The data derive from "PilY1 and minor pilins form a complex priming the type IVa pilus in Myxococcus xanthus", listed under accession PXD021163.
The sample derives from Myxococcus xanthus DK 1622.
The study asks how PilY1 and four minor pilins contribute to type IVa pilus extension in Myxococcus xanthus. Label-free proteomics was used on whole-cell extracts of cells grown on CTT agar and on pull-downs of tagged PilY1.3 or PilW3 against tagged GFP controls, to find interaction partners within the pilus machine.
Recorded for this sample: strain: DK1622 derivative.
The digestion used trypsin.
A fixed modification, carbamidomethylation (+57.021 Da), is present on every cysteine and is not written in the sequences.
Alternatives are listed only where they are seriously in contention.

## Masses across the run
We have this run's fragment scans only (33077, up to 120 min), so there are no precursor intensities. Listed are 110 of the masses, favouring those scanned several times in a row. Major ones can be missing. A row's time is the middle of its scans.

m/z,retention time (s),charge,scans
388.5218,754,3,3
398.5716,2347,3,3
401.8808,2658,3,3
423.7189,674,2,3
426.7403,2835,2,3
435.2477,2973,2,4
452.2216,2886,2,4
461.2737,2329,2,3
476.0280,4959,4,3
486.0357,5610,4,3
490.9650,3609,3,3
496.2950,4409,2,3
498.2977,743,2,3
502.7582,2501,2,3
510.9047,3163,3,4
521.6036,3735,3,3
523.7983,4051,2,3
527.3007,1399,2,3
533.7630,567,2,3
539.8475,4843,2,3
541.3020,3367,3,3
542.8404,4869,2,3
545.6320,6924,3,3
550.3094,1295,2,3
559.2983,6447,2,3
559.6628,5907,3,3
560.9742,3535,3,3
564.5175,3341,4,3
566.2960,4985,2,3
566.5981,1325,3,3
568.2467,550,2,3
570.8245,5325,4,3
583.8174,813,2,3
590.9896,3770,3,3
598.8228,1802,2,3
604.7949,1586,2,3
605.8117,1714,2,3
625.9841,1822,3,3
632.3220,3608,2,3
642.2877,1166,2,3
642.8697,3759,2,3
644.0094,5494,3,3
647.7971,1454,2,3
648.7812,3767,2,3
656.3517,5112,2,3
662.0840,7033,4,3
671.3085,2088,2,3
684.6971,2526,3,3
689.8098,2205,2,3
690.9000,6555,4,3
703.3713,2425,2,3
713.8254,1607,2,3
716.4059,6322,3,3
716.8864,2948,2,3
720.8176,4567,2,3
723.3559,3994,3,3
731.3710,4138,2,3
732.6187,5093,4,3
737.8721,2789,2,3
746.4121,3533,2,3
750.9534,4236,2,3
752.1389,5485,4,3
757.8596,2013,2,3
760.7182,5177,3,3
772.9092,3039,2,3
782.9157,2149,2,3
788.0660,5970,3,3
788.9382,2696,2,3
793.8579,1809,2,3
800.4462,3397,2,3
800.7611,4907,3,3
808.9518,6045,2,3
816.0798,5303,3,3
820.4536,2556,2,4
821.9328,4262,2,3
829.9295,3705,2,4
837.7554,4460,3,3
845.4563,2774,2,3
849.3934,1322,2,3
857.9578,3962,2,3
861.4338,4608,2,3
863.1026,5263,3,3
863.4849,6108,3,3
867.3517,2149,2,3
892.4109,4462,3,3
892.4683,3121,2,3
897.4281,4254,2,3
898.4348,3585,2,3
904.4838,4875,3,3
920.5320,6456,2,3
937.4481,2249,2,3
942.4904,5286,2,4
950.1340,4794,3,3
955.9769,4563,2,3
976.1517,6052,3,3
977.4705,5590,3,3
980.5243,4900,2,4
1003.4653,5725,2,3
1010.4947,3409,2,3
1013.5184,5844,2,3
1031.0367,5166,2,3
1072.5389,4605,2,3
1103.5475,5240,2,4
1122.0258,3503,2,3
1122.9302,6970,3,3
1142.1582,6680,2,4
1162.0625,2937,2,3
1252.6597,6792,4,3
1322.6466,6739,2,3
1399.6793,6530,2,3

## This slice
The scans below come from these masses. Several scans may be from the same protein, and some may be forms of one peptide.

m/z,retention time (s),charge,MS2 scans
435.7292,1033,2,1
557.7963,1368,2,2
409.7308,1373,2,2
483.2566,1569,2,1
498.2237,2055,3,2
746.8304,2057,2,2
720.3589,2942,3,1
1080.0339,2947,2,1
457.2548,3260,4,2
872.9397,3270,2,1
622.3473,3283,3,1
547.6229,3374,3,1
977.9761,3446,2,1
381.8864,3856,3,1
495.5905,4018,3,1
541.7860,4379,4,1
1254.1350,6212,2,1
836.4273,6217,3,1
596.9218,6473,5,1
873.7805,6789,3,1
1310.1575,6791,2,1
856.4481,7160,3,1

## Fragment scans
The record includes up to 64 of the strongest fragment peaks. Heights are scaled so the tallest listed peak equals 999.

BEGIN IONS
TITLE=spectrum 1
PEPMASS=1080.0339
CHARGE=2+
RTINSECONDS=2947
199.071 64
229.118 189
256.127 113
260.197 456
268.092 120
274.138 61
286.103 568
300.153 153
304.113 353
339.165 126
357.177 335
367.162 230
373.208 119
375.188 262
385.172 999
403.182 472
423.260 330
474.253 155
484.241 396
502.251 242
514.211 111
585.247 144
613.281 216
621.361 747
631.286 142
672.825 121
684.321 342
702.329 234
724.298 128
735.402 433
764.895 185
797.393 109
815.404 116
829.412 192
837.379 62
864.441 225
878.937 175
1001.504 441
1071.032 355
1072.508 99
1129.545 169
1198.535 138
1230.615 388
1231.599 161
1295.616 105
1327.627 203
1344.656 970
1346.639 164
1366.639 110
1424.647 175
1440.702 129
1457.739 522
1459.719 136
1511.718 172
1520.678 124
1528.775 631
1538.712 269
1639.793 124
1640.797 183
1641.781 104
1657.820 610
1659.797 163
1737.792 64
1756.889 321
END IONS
Peak annotations: 260.197 [y2 +LK], 423.260 [y3 +Y], 621.361 [y5 +PT], 735.402 [y6 +N], 864.441 [y7 +E], 1001.504 [y8 +H], 1230.615 [y10 +TQ], 1344.656 [y11 +N], 672.825 [y11^2], 1457.739 [y12 +I], 1528.775 [y13 +A], 764.895 [y13^2], 1657.820 [y14 +E], 829.412 [y14^2], 1756.889 [y15 +V], 878.937 [y15^2], 304.113 [b3 +ESS], 403.182 [b4 +V], 502.251 [b5 +V], 631.286 [b6 +E], 702.329 [b7 +A], 815.404 [b8 +I], 1295.616 [b12], 1424.647 [b13 +E], 1538.712 [b14 +N], 1327.627 [y11-NH3], 1440.702 [y12-NH3], 1639.793 [y14-H2O], 1640.797 [y14-NH3], 199.071 [b2-H2O], 286.103 [b3-H2O], 385.172 [b4-H2O], 484.241 [b5-H2O], 613.281 [b6-H2O], 684.321 [b7-H2O], 797.393 [b8-H2O], 1520.678 [b14-H2O], 375.188 [a4], 474.253 [a5], 1071.032 [precursor-H2O^2], 229.118 [internal VE], 256.127 [internal SSV-H2O], 274.138 [internal SSV], 300.153 [internal VEA], 373.208 [internal SSVV]
Peptide: ESSVVEAINTQHENPTYLK (prob. 99%)
From: Glycerol-3-phosphate dehydrogenase [NAD(P)+] (gpsA, Q1DCL2)

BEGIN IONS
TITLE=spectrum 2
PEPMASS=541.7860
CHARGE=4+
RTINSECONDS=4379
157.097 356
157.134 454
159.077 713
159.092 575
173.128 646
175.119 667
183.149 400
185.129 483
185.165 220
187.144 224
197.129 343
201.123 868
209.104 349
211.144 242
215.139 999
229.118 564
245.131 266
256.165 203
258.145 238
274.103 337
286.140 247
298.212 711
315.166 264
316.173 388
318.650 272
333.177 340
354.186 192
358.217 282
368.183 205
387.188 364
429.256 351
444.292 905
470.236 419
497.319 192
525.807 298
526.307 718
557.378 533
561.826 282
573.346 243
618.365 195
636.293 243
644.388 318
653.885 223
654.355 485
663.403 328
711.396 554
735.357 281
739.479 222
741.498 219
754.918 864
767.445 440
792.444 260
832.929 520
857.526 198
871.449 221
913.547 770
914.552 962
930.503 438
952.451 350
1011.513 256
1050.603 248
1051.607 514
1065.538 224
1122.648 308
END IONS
Peak annotations: 333.177 [y3 +EGK], 470.236 [y4 +H], 654.355 [y6 +IA], 767.445 [y7 +L], 930.503 [y8 +Y], 832.929 [y14^2], 159.077 [b2 +TG], 258.145 [b3 +V], 387.188 [b4 +E], 315.166 [y3-H2O]
Peptide: TGVELPICHQVYLIAHEGK (prob. 99%)
From: Glycerol-3-phosphate dehydrogenase [NAD(P)+] (gpsA, Q1DCL2)

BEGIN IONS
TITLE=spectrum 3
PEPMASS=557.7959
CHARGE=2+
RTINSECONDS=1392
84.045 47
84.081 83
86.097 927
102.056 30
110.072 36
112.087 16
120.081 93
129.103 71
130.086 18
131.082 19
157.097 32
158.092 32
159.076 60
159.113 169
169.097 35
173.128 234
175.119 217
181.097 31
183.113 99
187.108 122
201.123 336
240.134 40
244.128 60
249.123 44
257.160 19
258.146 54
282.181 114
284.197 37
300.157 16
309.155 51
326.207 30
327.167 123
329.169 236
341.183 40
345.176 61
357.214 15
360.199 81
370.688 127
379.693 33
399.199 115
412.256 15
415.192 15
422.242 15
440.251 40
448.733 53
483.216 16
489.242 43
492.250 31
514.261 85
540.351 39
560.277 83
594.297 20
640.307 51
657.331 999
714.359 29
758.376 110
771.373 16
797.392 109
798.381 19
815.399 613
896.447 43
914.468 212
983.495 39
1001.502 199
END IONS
Peak annotations: 175.119 [y1 +R], 360.199 [y3 +NA], 489.242 [y4 +E], 560.277 [y5 +A], 657.331 [y6 +P], 329.169 [y6^2], 758.376 [y7 +T], 379.693 [y7^2], 815.399 [y8 +G], 914.468 [y9 +V], 1001.502 [y10 +S], 201.123 [b2 +IS], 357.214 [b4 +VG], 158.092 [y1-NH3], 640.307 [y6-NH3], 370.688 [y7-H2O^2], 797.392 [y8-H2O], 798.381 [y8-NH3], 399.199 [y8-H2O^2], 448.733 [y9-H2O^2], 983.495 [y10-H2O], 492.250 [y10-H2O^2], 183.113 [b2-H2O], 282.181 [b3-H2O], 440.251 [b5-H2O], 173.128 [a2], 129.103 [internal VG-CO], 131.082 [internal GT-CO], 157.097 [internal VG], 159.076 [internal GT], 159.113 [internal SV-CO], 169.097 [internal PA], 187.108 [internal SV], 240.134 [internal VGT-H2O], 244.128 [internal SVG], 258.146 [internal VGT], 327.167 [internal GTPA], 345.176 [internal SVGT], 483.216 [internal PAENA], 84.045 [E-H2O immonium], 86.097 [L/I immonium], 102.056 [E immonium], 112.087 [R-NH3 immonium]
Peptide: ISVGTPAENAR (prob. 99%)
From: Histidinol-phosphate aminotransferase (hisC, Q1D556)

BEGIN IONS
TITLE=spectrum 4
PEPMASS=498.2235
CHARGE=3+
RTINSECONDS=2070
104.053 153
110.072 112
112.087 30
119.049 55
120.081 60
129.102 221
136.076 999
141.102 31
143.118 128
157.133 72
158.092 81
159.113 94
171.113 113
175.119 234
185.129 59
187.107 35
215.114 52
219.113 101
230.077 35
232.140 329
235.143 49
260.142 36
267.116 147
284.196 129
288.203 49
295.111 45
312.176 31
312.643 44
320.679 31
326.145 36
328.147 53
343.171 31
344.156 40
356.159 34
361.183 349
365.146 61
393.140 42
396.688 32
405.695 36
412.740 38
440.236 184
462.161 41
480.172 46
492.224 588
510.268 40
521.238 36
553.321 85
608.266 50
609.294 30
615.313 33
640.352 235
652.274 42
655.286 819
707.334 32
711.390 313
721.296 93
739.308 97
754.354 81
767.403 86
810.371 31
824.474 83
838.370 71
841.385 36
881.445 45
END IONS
Peak annotations: 175.119 [y1 +R], 232.140 [y2 +G], 361.183 [y3 +E], 492.224 [y4 +M], 655.286 [y5 +Y], 328.147 [y5^2], 754.354 [y6 +V], 841.385 [y7 +S], 260.142 [b2 +MK], 652.274 [b6], 739.308 [b7 +S], 838.370 [b8 +V], 158.092 [y1-NH3], 215.114 [y2-NH3], 343.171 [y3-H2O], 344.156 [y3-NH3], 721.296 [b7-H2O], 159.113 [internal SV-CO], 187.107 [internal SV], 230.077 [internal DGG], 267.116 [internal YM-CO], 295.111 [internal YM], 365.146 [internal GGYS], 393.140 [internal DGGY], 104.053 [M immonium], 112.087 [R-NH3 immonium], 136.076 [Y immonium]
Peptide: MKDGGYSVYMEGR (prob. 98%)
From: Lipoprotein (MXAN_7333, Q1CVX7)

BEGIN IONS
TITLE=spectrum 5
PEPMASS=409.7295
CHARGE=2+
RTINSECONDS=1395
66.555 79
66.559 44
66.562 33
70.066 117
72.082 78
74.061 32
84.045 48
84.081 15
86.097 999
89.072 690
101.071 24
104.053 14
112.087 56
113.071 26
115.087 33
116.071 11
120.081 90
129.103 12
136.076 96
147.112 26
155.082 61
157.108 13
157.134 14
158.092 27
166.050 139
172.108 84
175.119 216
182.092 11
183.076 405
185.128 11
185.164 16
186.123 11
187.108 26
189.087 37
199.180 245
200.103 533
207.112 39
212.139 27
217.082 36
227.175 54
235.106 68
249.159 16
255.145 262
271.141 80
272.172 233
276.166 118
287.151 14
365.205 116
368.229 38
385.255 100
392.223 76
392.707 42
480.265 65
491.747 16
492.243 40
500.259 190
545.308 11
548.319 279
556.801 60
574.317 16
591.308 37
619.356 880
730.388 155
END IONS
Peak annotations: 175.119 [y1 +R], 272.172 [y2 +P], 385.255 [y3 +L], 548.319 [y4 +Y], 619.356 [y5 +A], 200.103 [b2 +AQ], 271.141 [b3 +A], 157.108 [y1-H2O], 158.092 [y1-NH3], 255.145 [y2-NH3], 368.229 [y3-NH3], 730.388 [y6-NH3], 182.092 [b2-H2O], 183.076 [b2-NH3], 172.108 [a2], 207.112 [internal AY-CO], 235.106 [internal AY], 70.066 [P immonium], 84.045 [Q-NH3 immonium], 86.097 [L/I immonium], 101.071 [Q immonium], 112.087 [R-NH3 immonium], 136.076 [Y immonium]
Peptide: AQAYLPR (prob. 99%)
From: Glycerol-3-phosphate dehydrogenase [NAD(P)+] (gpsA, Q1DCL2)

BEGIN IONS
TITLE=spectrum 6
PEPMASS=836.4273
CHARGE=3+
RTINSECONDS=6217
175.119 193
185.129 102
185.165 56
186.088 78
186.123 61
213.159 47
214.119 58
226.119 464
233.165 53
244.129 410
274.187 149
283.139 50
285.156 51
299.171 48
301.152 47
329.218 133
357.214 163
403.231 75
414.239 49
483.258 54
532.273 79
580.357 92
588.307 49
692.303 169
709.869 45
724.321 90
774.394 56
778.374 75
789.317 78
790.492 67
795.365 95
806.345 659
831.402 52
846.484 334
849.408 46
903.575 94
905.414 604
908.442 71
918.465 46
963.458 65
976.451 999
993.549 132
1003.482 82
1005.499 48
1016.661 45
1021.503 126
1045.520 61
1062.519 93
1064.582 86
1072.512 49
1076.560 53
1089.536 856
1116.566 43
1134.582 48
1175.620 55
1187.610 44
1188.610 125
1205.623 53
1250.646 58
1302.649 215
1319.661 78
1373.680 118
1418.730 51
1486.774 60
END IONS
Peak annotations: 175.119 [y1 +R], 274.187 [y2 +V], 403.231 [y3 +E], 532.273 [y4 +E], 692.303 [y5 +C], 806.345 [y6 +N], 905.414 [y7 +V], 976.451 [y8 +A], 1089.536 [y9 +L], 1188.610 [y10 +V], 1302.649 [y11 +N], 1373.680 [y12 +A], 1486.774 [y13 +L], 244.129 [b3 +GSV], 357.214 [b4 +I], 414.239 [b5 +G], 849.408 [b10], 1021.503 [b12 +TA], 1134.582 [b13 +L], 1205.623 [b14 +A], 1319.661 [b15 +N], 1418.730 [b16 +V], 789.317 [y6-NH3], 1072.512 [y9-NH3], 226.119 [b3-H2O], 483.258 [b6-H2O], 831.402 [b10-H2O], 1003.482 [b12-H2O], 1116.566 [b13-H2O], 1187.610 [b14-H2O], 329.218 [a4], 185.129 [internal AL], 185.165 [internal VI-CO], 186.088 [internal AN], 186.123 [internal NV-CO], 213.159 [internal VI], 214.119 [internal NV], 285.156 [internal ANV], 299.171 [internal LAN]
Peptide: GSVIGSGSFGTALANVLAVNCEEVR (prob. 99%)
From: Glycerol-3-phosphate dehydrogenase [NAD(P)+] (gpsA, Q1DCL2)

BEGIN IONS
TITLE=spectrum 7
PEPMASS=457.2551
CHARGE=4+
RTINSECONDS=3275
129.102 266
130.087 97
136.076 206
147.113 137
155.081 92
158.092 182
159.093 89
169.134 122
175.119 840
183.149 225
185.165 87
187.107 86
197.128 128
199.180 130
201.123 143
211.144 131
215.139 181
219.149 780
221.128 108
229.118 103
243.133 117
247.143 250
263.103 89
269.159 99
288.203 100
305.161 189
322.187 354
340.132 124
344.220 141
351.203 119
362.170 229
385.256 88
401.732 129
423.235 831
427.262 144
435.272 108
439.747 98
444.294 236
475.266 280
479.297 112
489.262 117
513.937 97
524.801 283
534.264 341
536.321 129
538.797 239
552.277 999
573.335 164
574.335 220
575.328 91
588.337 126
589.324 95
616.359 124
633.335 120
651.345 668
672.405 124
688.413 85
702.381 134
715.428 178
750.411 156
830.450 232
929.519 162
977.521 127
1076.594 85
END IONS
Peak annotations: 175.119 [y1 +R], 322.187 [y2 +F], 423.235 [y3 +T], 552.277 [y4 +E], 651.345 [y5 +V], 750.411 [y6 +V], 247.143 [b2 +VF], 362.170 [b3 +D], 977.521 [b9], 489.262 [b9^2], 1076.594 [b10 +V], 538.797 [b10^2], 588.337 [b11^2 +V], 702.381 [b13^2 +VE], 158.092 [y1-NH3], 305.161 [y2-NH3], 534.264 [y4-H2O], 633.335 [y5-H2O], 219.149 [a2], 155.081 [internal PG], 169.134 [internal PV-CO], 197.128 [internal PV], 201.123 [internal VE-CO], 229.118 [internal VE], 263.103 [internal FD], 351.203 [internal PGPV]
Peptide: VFDVHKPGPVVVETFR (prob. 99%)
From: Lipoprotein (MXAN_7333, Q1CVX7)

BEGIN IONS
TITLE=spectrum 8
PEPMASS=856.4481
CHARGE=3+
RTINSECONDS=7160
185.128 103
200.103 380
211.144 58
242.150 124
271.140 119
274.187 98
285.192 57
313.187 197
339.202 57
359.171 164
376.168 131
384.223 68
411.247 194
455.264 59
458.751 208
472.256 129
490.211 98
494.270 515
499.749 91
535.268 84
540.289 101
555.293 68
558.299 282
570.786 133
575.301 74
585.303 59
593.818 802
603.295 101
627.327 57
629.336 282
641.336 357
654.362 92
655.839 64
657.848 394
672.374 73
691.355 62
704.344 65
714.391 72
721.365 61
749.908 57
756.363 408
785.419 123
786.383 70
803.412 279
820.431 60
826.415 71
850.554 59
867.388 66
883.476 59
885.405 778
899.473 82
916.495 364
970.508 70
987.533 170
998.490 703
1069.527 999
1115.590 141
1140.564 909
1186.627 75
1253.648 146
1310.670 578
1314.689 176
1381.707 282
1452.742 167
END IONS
Peak annotations: 274.187 [y2 +VR], 411.247 [y3 +H], 540.289 [y4 +E], 641.336 [y5 +T], 756.363 [y6 +D], 885.405 [y7 +E], 998.490 [y8 +L], 499.749 [y8^2], 1069.527 [y9 +A], 535.268 [y9^2], 1140.564 [y10 +A], 570.786 [y10^2], 1253.648 [y11 +L], 627.327 [y11^2], 1310.670 [y12 +G], 655.839 [y12^2], 1381.707 [y13 +A], 691.355 [y13^2], 1452.742 [y14 +A], 376.168 [b3 +PMF], 490.211 [b4 +N], 603.295 [b5 +L], 704.344 [b6 +T], 803.412 [b7 +V], 916.495 [b8 +L], 987.533 [b9 +A], 1115.590 [b10 +Q], 1186.627 [b11 +A], 1314.689 [b13 +AG], 867.388 [y7-H2O], 786.383 [b7-NH3], 899.473 [b8-NH3], 970.508 [b9-NH3], 575.301 [a5], 185.128 [internal LA], 200.103 [internal AQ], 242.150 [internal AGL], 271.140 [internal AQA], 313.187 [internal LAQ], 384.223 [internal LAQA]
Peptide: PMFNLTVLAQAAGLAALEDTEHVR (prob. 70%)

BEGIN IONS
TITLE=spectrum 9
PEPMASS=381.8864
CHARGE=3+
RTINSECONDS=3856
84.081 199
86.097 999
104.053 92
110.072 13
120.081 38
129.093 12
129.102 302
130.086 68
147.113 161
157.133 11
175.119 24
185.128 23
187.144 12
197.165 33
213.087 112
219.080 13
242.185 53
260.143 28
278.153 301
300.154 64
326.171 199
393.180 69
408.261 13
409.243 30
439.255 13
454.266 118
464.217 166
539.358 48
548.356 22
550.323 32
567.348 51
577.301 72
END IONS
Peak annotations: 147.113 [y1 +K], 278.153 [y2 +M], 393.180 [y3 +D], 464.217 [y4 +A], 577.301 [y5 +L], 242.185 [b2 +KL], 454.266 [b4 +PD], 567.348 [b5 +I], 129.102 [y1-H2O], 130.086 [y1-NH3], 260.143 [y2-H2O], 550.323 [b5-NH3], 539.358 [a5], 157.133 [internal LA-CO], 185.128 [internal LA], 213.087 [internal PD], 300.154 [internal LAD], 326.171 [internal LPD], 439.255 [internal LPDI], 84.081 [K-NH3 immonium], 86.097 [L/I immonium], 104.053 [M immonium]
Peptide: KLPDILADMK (prob. 99%)
From: Glycerol-3-phosphate dehydrogenase [NAD(P)+] (gpsA, Q1DCL2)

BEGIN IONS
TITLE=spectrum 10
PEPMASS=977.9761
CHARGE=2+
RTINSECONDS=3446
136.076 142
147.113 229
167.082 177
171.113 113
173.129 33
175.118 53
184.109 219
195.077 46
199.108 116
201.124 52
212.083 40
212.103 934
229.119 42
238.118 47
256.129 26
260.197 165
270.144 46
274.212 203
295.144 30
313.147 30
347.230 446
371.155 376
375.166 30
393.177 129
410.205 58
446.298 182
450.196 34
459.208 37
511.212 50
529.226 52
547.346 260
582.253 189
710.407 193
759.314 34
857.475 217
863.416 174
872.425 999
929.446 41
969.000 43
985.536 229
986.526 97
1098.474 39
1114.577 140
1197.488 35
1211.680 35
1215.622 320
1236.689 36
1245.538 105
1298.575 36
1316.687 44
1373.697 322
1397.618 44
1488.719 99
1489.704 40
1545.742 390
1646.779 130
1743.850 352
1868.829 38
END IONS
Peak annotations: 147.113 [y1 +K], 260.197 [y2 +I], 347.230 [y3 +S], 446.298 [y4 +V], 547.346 [y5 +T], 710.407 [y6 +Y], 857.475 [y7 +F], 985.536 [y8 +Q], 1114.577 [y9 +E], 1215.622 [y10 +T], 1373.697 [y12 +GT], 1488.719 [y13 +D], 1545.742 [y14 +G], 1646.779 [y15 +T], 1743.850 [y16 +P], 872.425 [y16^2], 929.446 [y17^2 +N], 212.103 [b2 +PN], 410.205 [b4 +PT], 582.253 [b6 +GD], 1098.474 [b11], 1245.538 [b12 +F], 863.416 [y16-H2O^2], 195.077 [b2-NH3], 393.177 [b4-NH3], 450.196 [b5-NH3], 184.109 [a2], 171.113 [internal PT-CO], 173.129 [internal TV-CO], 199.108 [internal PT], 201.124 [internal TV], 238.118 [internal PTG-H2O], 256.129 [internal PTG], 371.155 [internal PTGD], 529.226 [internal PTGDGT], 136.076 [Y immonium]
Peptide: PNPTGDGTTEQFYTVSIK (prob. 90%)
From: Protein ImpD (MXAN_4809, Q1D303)

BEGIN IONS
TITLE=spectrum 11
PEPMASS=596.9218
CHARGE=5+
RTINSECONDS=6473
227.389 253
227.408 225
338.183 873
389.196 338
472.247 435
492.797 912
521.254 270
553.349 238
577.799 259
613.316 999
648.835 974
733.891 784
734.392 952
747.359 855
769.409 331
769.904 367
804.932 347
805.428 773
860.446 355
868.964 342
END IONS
Peak annotations: 521.254 [y8^2], 577.799 [y9^2 +L], 613.316 [y10^2 +A], 648.835 [y11^2 +A], 733.891 [y13^2 +GL], 769.409 [y14^2 +A], 804.932 [y15^2 +A], 868.964 [y16^2 +Q], 389.196 [b3 +TRM], 747.359 [b6 +PFN], 860.446 [b7 +L], 472.247 [b8-H2O^2], 734.392 [y13^2+i], 769.904 [y14^2+i]
Peptide: TRMPFNLTVLAQAAGLAALEDTEHVRR (prob. 90%)
From: Histidinol-phosphate aminotransferase (hisC, Q1D556)

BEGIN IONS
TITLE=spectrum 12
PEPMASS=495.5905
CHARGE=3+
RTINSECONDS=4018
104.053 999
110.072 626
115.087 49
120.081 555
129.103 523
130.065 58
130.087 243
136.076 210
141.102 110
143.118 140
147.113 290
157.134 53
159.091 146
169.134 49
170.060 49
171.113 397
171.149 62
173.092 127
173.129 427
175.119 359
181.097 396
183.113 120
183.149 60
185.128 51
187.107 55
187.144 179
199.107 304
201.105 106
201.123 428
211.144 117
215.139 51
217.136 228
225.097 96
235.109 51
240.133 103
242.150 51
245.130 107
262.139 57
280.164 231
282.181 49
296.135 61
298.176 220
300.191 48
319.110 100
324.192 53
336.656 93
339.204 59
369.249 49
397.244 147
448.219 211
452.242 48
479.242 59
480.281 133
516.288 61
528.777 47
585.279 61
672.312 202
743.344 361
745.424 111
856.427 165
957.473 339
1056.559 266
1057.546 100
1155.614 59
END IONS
Peak annotations: 147.113 [y1 +K], 262.139 [y2 +D], 448.219 [y3 +W], 585.279 [y4 +H], 672.312 [y5 +S], 336.656 [y5^2], 743.344 [y6 +A], 856.427 [y7 +I], 957.473 [y8 +T], 479.242 [y8^2], 1056.559 [y9 +V], 528.777 [y9^2], 1155.614 [y10 +V], 129.103 [y1-H2O], 130.087 [y1-NH3], 201.105 [a2], 280.164 [internal PTV-H2O], 282.181 [internal TVV-H2O], 296.135 [internal ASH], 298.176 [internal PTV], 300.191 [internal TVV], 397.244 [internal PTVV], 104.053 [M immonium], 110.072 [H immonium], 159.091 [W immonium]
Peptide: MPTVVTIASHWDK (prob. 99%)
From: Glycerol-3-phosphate dehydrogenase [NAD(P)+] (gpsA, Q1DCL2)

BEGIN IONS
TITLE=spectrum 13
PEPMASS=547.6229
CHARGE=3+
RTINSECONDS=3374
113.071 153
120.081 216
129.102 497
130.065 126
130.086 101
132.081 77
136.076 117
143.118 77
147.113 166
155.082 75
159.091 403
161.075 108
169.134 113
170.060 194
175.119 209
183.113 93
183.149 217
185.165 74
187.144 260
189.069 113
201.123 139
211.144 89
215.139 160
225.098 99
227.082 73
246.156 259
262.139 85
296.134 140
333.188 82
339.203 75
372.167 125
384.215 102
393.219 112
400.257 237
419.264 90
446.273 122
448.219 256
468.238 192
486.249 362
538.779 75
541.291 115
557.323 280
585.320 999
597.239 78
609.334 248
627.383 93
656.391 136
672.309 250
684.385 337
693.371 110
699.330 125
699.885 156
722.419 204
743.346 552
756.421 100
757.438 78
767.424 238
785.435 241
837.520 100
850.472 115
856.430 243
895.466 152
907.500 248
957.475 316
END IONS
Against scan 12, the neutral mass is about 156.10 Da heavier. Recurring here: that scan's y1, y2, y3, y5, y6, y7 and y8.
Peak annotations: 147.113 [y1 +K], 262.139 [y2 +D], 448.219 [y3 +W], 672.309 [y5 +SH], 743.346 [y6 +A], 856.430 [y7 +I], 957.475 [y8 +T], 486.249 [b4], 585.320 [b5 +V], 684.385 [b6 +V], 785.435 [b7 +T], 393.219 [b7^2], 129.102 [y1-H2O], 130.086 [y1-NH3], 468.238 [b4-H2O], 767.424 [b7-H2O], 384.215 [b7-H2O^2], 557.323 [a5], 656.391 [a6], 757.438 [a7], 183.113 [internal TV-H2O], 187.144 [internal TI-CO], 201.123 [internal TV], 215.139 [internal TI], 225.098 [internal SH], 296.134 [internal ASH], 159.091 [W immonium]
Peptide: RMPTVVTIASHWDK (prob. 99%)
From: Glycerol-3-phosphate dehydrogenase [NAD(P)+] (gpsA, Q1DCL2)

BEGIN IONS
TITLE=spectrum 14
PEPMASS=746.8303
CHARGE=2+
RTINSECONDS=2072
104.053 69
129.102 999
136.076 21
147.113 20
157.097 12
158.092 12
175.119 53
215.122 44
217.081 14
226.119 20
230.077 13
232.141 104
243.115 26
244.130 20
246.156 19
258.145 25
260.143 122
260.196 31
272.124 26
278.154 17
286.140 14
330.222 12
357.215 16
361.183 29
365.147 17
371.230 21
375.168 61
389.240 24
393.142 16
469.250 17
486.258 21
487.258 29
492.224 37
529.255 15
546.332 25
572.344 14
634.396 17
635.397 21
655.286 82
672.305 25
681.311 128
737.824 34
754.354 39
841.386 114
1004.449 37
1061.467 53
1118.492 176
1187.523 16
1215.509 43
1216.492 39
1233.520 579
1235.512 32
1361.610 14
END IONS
Same neutral mass as scan 4, in a different charge state and at about the same time. Shared peaks include that scan's b2, y1, y2, y3, y4, y5, y6 and y7.
Peak annotations: 175.119 [y1 +R], 232.141 [y2 +G], 361.183 [y3 +E], 492.224 [y4 +M], 655.286 [y5 +Y], 754.354 [y6 +V], 841.386 [y7 +S], 1004.449 [y8 +Y], 1061.467 [y9 +G], 1118.492 [y10 +G], 1233.520 [y11 +D], 1361.610 [y12 +K], 681.311 [y12^2], 260.143 [b2 +MK], 375.168 [b3 +D], 158.092 [y1-NH3], 1215.509 [y11-H2O], 1216.492 [y11-NH3], 672.305 [y12-H2O^2], 243.115 [b2-NH3], 737.824 [precursor-H2O^2], 230.077 [internal DGG], 244.130 [internal KD], 365.147 [internal GGYS], 393.142 [internal DGGY], 104.053 [M immonium], 136.076 [Y immonium]
Peptide: MKDGGYSVYMEGR (prob. 99%)
From: Lipoprotein (MXAN_7333, Q1CVX7)

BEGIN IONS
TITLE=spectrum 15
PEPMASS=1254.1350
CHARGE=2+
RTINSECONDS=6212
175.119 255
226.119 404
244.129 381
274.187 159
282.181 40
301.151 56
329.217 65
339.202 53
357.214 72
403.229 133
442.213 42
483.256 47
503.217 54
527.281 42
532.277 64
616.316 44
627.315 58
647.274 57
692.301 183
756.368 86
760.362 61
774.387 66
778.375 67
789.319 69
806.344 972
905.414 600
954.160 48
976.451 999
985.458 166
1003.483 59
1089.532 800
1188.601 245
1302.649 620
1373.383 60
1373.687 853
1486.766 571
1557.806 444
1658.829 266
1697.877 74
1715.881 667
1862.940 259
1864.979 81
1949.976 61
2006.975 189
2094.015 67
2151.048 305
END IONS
The same neutral mass as scan 6, at another charge and at about the same time. Recurring here: that scan's y6, y7, y8, y9, y10, y11, y12 and y13.
Peak annotations: 175.119 [y1 +R], 274.187 [y2 +V], 403.229 [y3 +E], 532.277 [y4 +E], 692.301 [y5 +C], 806.344 [y6 +N], 905.414 [y7 +V], 976.451 [y8 +A], 1089.532 [y9 +L], 1188.601 [y10 +V], 1302.649 [y11 +N], 1373.687 [y12 +A], 1486.766 [y13 +L], 1557.806 [y14 +A], 1715.881 [y16 +GT], 1862.940 [y17 +F], 1949.976 [y18 +S], 2006.975 [y19 +G], 2094.015 [y20 +S], 2151.048 [y21 +G], 244.129 [b3 +GSV], 357.214 [b4 +I], 789.319 [y6-NH3], 1697.877 [y16-H2O], 226.119 [b3-H2O], 339.202 [b4-H2O], 483.256 [b6-H2O], 627.315 [b8-H2O], 1003.483 [b12-H2O], 329.217 [a4]
Peptide: GSVIGSGSFGTALANVLAVNCEEVR (prob. 99%)
From: Glycerol-3-phosphate dehydrogenase [NAD(P)+] (gpsA, Q1DCL2)

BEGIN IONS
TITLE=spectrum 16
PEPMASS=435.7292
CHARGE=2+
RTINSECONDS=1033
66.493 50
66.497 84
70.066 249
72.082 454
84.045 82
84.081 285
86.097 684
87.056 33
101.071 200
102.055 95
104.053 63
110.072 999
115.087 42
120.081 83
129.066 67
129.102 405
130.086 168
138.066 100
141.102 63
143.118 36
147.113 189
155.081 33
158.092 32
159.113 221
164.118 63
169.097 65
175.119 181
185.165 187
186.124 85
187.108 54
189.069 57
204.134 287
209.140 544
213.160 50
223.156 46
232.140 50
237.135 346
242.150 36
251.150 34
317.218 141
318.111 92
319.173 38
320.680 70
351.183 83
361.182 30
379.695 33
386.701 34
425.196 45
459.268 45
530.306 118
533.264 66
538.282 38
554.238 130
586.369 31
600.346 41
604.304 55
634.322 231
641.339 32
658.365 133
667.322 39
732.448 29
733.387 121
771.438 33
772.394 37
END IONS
Peak annotations: 147.113 [y1 +K], 204.134 [y2 +G], 317.218 [y3 +L], 634.322 [y6 +GME], 733.387 [y7 +V], 237.135 [b2 +HV], 425.196 [b4 +GM], 554.238 [b5 +E], 667.322 [b6 +L], 129.102 [y1-H2O], 130.086 [y1-NH3], 186.124 [y2-H2O], 187.108 [y2-NH3], 209.140 [a2], 189.069 [internal GM], 318.111 [internal GME], 72.082 [V immonium], 84.045 [E-H2O immonium], 84.081 [K-NH3 immonium], 86.097 [L/I immonium], 102.055 [E immonium], 104.053 [M immonium], 110.072 [H immonium]
Peptide: HVGMELGK (prob. 99%)
From: Glycerol-3-phosphate dehydrogenase [NAD(P)+] (gpsA, Q1DCL2)

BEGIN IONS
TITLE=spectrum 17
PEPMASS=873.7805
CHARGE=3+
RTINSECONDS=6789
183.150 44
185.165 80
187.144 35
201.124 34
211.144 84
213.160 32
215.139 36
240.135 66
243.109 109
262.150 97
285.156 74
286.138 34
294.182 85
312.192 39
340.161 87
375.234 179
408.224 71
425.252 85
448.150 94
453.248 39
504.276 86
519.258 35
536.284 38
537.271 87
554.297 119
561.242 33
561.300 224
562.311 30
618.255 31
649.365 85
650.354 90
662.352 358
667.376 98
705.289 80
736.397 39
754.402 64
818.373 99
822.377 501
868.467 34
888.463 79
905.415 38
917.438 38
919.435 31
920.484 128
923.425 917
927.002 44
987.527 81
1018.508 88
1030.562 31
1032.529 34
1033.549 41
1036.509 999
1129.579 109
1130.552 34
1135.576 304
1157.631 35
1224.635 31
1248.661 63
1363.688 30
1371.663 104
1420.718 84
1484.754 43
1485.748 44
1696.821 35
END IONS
Peak annotations: 262.150 [y2 +SR], 375.234 [y3 +L], 504.276 [y4 +E], 561.300 [y5 +G], 662.352 [y6 +T], 822.377 [y7 +C], 923.425 [y8 +T], 1036.509 [y9 +L], 1135.576 [y10 +V], 1248.661 [y11 +L], 1363.688 [y12 +D], 1420.718 [y13 +G], 243.109 [b3 +GAN], 340.161 [b4 +P], 453.248 [b5 +L], 554.297 [b6 +T], 667.376 [b7 +L], 754.402 [b8 +S], 1371.663 [b15], 1484.754 [b16 +L], 905.415 [y8-H2O], 1018.508 [y9-H2O], 536.284 [b6-H2O], 537.271 [b6-NH3], 649.365 [b7-H2O], 650.354 [b7-NH3], 736.397 [b8-H2O], 425.252 [a5], 183.150 [internal PL-CO], 185.165 [internal LV-CO], 187.144 [internal LT-CO], 201.124 [internal LS], 211.144 [internal PL], 213.160 [internal LV], 215.139 [internal LT], 286.138 [internal GDL], 294.182 [internal PLT-H2O], 312.192 [internal PLT], 448.150 [internal CTGE], 1485.748 [b16+i]
Peptide: GANPLTLSGLSGMGDLVLTCTGELSR (prob. 90%)
From: Glycerol-3-phosphate dehydrogenase [NAD(P)+] (gpsA, Q1DCL2)

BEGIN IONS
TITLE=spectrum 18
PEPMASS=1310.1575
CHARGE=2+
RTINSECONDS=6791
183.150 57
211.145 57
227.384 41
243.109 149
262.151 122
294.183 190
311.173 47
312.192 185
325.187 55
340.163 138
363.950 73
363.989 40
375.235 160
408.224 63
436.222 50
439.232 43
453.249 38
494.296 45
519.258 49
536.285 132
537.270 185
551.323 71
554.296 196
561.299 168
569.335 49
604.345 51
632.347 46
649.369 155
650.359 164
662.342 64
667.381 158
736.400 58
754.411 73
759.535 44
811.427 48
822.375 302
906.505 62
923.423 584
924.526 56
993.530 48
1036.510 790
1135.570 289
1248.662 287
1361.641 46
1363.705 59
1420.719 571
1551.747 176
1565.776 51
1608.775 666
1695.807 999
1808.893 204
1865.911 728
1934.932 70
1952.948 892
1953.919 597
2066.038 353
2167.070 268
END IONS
The same neutral mass as scan 17, in a different charge state and at about the same time. Recurring here: that scan's y6, y7, y8, y9, y10, y11, y12 and y13.
Peak annotations: 262.151 [y2 +SR], 375.235 [y3 +L], 561.299 [y5 +GE], 662.342 [y6 +T], 822.375 [y7 +C], 923.423 [y8 +T], 1036.510 [y9 +L], 1135.570 [y10 +V], 1248.662 [y11 +L], 1363.705 [y12 +D], 1420.719 [y13 +G], 1551.747 [y14 +M], 1608.775 [y15 +G], 1695.807 [y16 +S], 1808.893 [y17 +L], 1865.911 [y18 +G], 1952.948 [y19 +S], 2066.038 [y20 +L], 2167.070 [y21 +T], 243.109 [b3 +GAN], 340.163 [b4 +P], 453.249 [b5 +L], 554.296 [b6 +T], 667.381 [b7 +L], 754.411 [b8 +S], 811.427 [b9 +G], 924.526 [b10 +L], 1934.932 [y19-H2O], 436.222 [b5-NH3], 536.285 [b6-H2O], 537.270 [b6-NH3], 649.369 [b7-H2O], 650.359 [b7-NH3], 736.400 [b8-H2O], 906.505 [b10-H2O], 993.530 [b11-H2O], 1565.776 [b17-H2O], 183.150 [internal PL-CO], 211.145 [internal PL], 294.183 [internal PLT-H2O], 312.192 [internal PLT], 325.187 [internal NPL]
Peptide: GANPLTLSGLSGMGDLVLTCTGELSR (prob. 99%)
From: Glycerol-3-phosphate dehydrogenase [NAD(P)+] (gpsA, Q1DCL2)

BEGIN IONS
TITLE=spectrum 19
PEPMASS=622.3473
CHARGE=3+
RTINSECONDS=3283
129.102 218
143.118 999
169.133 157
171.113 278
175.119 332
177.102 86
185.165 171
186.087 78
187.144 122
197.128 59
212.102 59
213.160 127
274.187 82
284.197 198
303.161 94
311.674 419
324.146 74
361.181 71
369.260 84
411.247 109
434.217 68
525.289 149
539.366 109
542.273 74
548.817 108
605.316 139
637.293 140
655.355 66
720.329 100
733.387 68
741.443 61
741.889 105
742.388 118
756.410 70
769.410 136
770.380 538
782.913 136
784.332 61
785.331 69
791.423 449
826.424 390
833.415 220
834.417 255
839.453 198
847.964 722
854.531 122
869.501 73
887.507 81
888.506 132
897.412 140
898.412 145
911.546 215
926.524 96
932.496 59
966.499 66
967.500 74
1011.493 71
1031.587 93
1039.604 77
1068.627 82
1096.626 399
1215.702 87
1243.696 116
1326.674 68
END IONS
Peak annotations: 175.119 [y1 +R], 274.187 [y2 +V], 411.247 [y3 +H], 525.289 [y4 +N], 311.674 [y5^2 +P], 769.410 [y6 +F], 826.424 [y7 +G], 1326.674 [y12], 741.889 [y13^2 +R], 791.423 [y14^2 +V], 847.964 [y15^2 +I], 171.113 [b2 +GI], 284.197 [b3 +I], 539.366 [b5 +VR], 854.531 [b8 +PFA], 911.546 [b9 +G], 1039.604 [b10 +Q], 1096.626 [b11 +G], 548.817 [b11^2], 1243.696 [b12 +F], 605.316 [y5-NH3], 303.161 [y5-NH3^2], 782.913 [y14-NH3^2], 839.453 [y15-NH3^2], 143.118 [a2], 1068.627 [a11], 1215.702 [a12], 185.165 [internal IV-CO], 186.087 [internal GQ], 212.102 [internal PN], 213.160 [internal IV], 369.260 [internal IVR], 742.388 [y13^2+i]
Peptide: GIIVRPFAGQGFPNHVR (prob. 99%)
From: Histidinol-phosphate aminotransferase (hisC, Q1D556)
Probable co-eluting peptide: AAIRDENPVLM[Oxidation]FEGER [z=3] - 361.181 [y3], 637.293 [y5], 770.380 [b7], 784.332 [y6], 897.412 [y7], 966.499 [b9]

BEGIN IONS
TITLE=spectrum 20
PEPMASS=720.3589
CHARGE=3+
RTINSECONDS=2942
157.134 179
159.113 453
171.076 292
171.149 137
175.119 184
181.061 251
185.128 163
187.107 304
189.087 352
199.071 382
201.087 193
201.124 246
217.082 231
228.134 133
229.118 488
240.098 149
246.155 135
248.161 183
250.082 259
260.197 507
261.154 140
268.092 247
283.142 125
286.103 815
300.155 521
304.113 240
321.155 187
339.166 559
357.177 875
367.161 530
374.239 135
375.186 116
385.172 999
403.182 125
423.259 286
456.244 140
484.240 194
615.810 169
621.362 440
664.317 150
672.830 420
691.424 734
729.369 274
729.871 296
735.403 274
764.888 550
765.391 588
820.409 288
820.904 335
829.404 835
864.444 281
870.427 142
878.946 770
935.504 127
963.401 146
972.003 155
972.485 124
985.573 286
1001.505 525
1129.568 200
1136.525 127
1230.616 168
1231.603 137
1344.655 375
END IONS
The same neutral mass as scan 1, in a different charge state and at about the same time. Recurring here: that scan's y7, y8, y10, y11, y11^2, y13^2, y14^2 and y15^2.
Peak annotations: 260.197 [y2 +LK], 423.259 [y3 +Y], 621.362 [y5 +PT], 735.403 [y6 +N], 864.444 [y7 +E], 1001.505 [y8 +H], 1129.568 [y9 +Q], 1230.616 [y10 +T], 615.810 [y10^2], 1344.655 [y11 +N], 672.830 [y11^2], 729.369 [y12^2 +I], 764.888 [y13^2 +A], 829.404 [y14^2 +E], 878.946 [y15^2 +V], 972.003 [y17^2 +SV], 217.082 [b2 +ES], 304.113 [b3 +S], 403.182 [b4 +V], 664.317 [y11-NH3^2], 820.409 [y14-H2O^2], 820.904 [y14-NH3^2], 870.427 [y15-NH3^2], 199.071 [b2-H2O], 286.103 [b3-H2O], 385.172 [b4-H2O], 484.240 [b5-H2O], 189.087 [a2], 375.186 [a4], 157.134 [internal AI-CO], 159.113 [internal SV-CO], 185.128 [internal AI], 187.107 [internal SV], 201.087 [internal EA], 201.124 [internal VE-CO], 228.134 [internal IN], 229.118 [internal VE], 300.155 [internal VEA], 729.871 [y12^2+i], 765.391 [y13^2+i]
Peptide: ESSVVEAINTQHENPTYLK (prob. 99%)
From: Glycerol-3-phosphate dehydrogenase [NAD(P)+] (gpsA, Q1DCL2)

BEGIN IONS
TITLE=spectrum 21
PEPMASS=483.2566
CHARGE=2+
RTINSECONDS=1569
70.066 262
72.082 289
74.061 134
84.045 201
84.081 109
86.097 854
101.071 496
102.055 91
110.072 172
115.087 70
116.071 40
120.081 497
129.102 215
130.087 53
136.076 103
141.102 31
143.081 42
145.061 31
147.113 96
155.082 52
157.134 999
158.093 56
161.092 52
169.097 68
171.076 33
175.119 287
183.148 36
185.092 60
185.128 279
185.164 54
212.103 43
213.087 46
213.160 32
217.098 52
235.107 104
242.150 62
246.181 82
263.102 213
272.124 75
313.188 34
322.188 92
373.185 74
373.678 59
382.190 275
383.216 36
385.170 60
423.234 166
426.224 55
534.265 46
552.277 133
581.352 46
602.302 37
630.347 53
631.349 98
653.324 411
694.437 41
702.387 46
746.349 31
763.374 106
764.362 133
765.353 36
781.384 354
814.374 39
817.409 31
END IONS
Peak annotations: 175.119 [y1 +R], 322.188 [y2 +F], 423.234 [y3 +T], 552.277 [y4 +E], 653.324 [y5 +T], 781.384 [y6 +Q], 185.128 [b2 +AL], 313.188 [b3 +Q], 158.093 [y1-NH3], 534.265 [y4-H2O], 763.374 [y6-H2O], 764.362 [y6-NH3], 382.190 [y6-H2O^2], 157.134 [a2], 242.150 [internal LQ], 74.061 [T immonium], 84.045 [E-H2O immonium], 86.097 [L/I immonium], 101.071 [Q immonium], 102.055 [E immonium], 120.081 [F immonium]
Peptide: ALQTETFR (prob. 99%)
From: Glycerol-3-phosphate dehydrogenase [NAD(P)+] (gpsA, Q1DCL2)

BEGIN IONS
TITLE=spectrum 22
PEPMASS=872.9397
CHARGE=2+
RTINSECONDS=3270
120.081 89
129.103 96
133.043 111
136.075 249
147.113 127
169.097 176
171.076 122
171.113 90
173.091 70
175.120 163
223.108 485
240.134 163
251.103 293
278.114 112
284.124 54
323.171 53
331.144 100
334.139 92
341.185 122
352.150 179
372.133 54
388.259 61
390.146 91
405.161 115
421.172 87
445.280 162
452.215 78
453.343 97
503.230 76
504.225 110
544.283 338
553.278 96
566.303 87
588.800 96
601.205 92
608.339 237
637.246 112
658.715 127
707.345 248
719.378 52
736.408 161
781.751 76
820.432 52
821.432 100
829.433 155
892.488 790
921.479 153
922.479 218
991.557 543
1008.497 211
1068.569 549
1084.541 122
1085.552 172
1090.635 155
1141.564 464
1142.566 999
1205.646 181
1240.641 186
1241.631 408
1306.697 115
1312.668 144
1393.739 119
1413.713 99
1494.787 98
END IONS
Peak annotations: 147.113 [y1 +K], 388.259 [y4 +GAL], 445.280 [y5 +G], 608.339 [y6 +Y], 736.408 [y7 +Q], 892.488 [y9 +GV], 991.557 [y10 +V], 1090.635 [y11 +V], 1205.646 [y12 +D], 1306.697 [y13 +T], 1393.739 [y14 +S], 1494.787 [y15 +T], 829.433 [y16^2 +Y], 251.103 [b2 +SY], 352.150 [b3 +T], 129.103 [y1-H2O], 719.378 [y7-NH3], 820.432 [y16-H2O^2], 334.139 [b3-H2O], 421.172 [b4-H2O], 637.246 [b6-H2O], 223.108 [a2], 278.114 [internal YGG], 405.161 [internal TSTD], 136.075 [Y immonium]
Peptide: SYTSTDVVGVQYGGALK (prob. 99%)
From: Glycerol-3-phosphate dehydrogenase [NAD(P)+] (gpsA, Q1DCL2)
Probable co-eluting peptide: LGCTAVGYTIYPGSGAR [z=2] - 171.113 [b2], 175.120 [y1], 331.144 [b3], 503.230 [b5], 544.283 [y6], 707.345 [y7], 921.479 [y9], 1084.541 [y10], 1141.564 [y11], 1240.641 [y12]

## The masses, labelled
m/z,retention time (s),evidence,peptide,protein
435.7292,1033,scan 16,HVGMELGK,gpsA
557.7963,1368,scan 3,ISVGTPAENAR,hisC
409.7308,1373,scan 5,AQAYLPR,gpsA
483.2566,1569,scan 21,ALQTETFR,gpsA
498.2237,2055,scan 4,MKDGGYSVYMEGR,Lipoprotein (Q1CVX7)
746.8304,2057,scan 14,MKDGGYSVYMEGR,Lipoprotein (Q1CVX7)
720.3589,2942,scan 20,ESSVVEAINTQHENPTYLK,gpsA
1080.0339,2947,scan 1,ESSVVEAINTQHENPTYLK,gpsA
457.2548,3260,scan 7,VFDVHKPGPVVVETFR,Lipoprotein (Q1CVX7)
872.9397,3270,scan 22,SYTSTDVVGVQYGGALK,gpsA
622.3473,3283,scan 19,GIIVRPFAGQGFPNHVR,hisC
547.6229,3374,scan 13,RMPTVVTIASHWDK,gpsA
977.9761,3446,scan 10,PNPTGDGTTEQFYTVSIK,Protein ImpD (Q1D303)
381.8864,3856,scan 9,KLPDILADMK,gpsA
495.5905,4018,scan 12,MPTVVTIASHWDK,gpsA
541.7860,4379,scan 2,TGVELPICHQVYLIAHEGK,gpsA
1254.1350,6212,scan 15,GSVIGSGSFGTALANVLAVNCEEVR,gpsA
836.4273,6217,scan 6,GSVIGSGSFGTALANVLAVNCEEVR,gpsA
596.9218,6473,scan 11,TRMPFNLTVLAQAAGLAALEDTEHVRR,hisC
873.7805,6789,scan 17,GANPLTLSGLSGMGDLVLTCTGELSR,gpsA
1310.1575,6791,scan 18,GANPLTLSGLSGMGDLVLTCTGELSR,gpsA
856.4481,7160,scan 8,PMFNLTVLAQAAGLAALEDTEHVR (uncertain),-

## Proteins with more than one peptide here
- Scans 1, 2, 5, 6, 9, 12, 13, 15, 16, 17, 18, 20, 21 and 22: 11 peptides of Glycerol-3-phosphate dehydrogenase [NAD(P)+] (gpsA, Q1DCL2). These scans cover residues 3-27, 32-50, 90-96, 146-159, 167-191, 230-255, 258-265, 268-277 and 296-314 of its 335 residues.
- Scans 3, 11 and 19: 3 peptides of Histidinol-phosphate aminotransferase (hisC, Q1D556). These scans cover residues 250-276 and 326-353 of its 363 residues.
- Scans 4, 7 and 14: 2 peptides of Lipoprotein (MXAN_7333, Q1CVX7). These scans cover residues 89-104 and 137-149 of its 286 residues.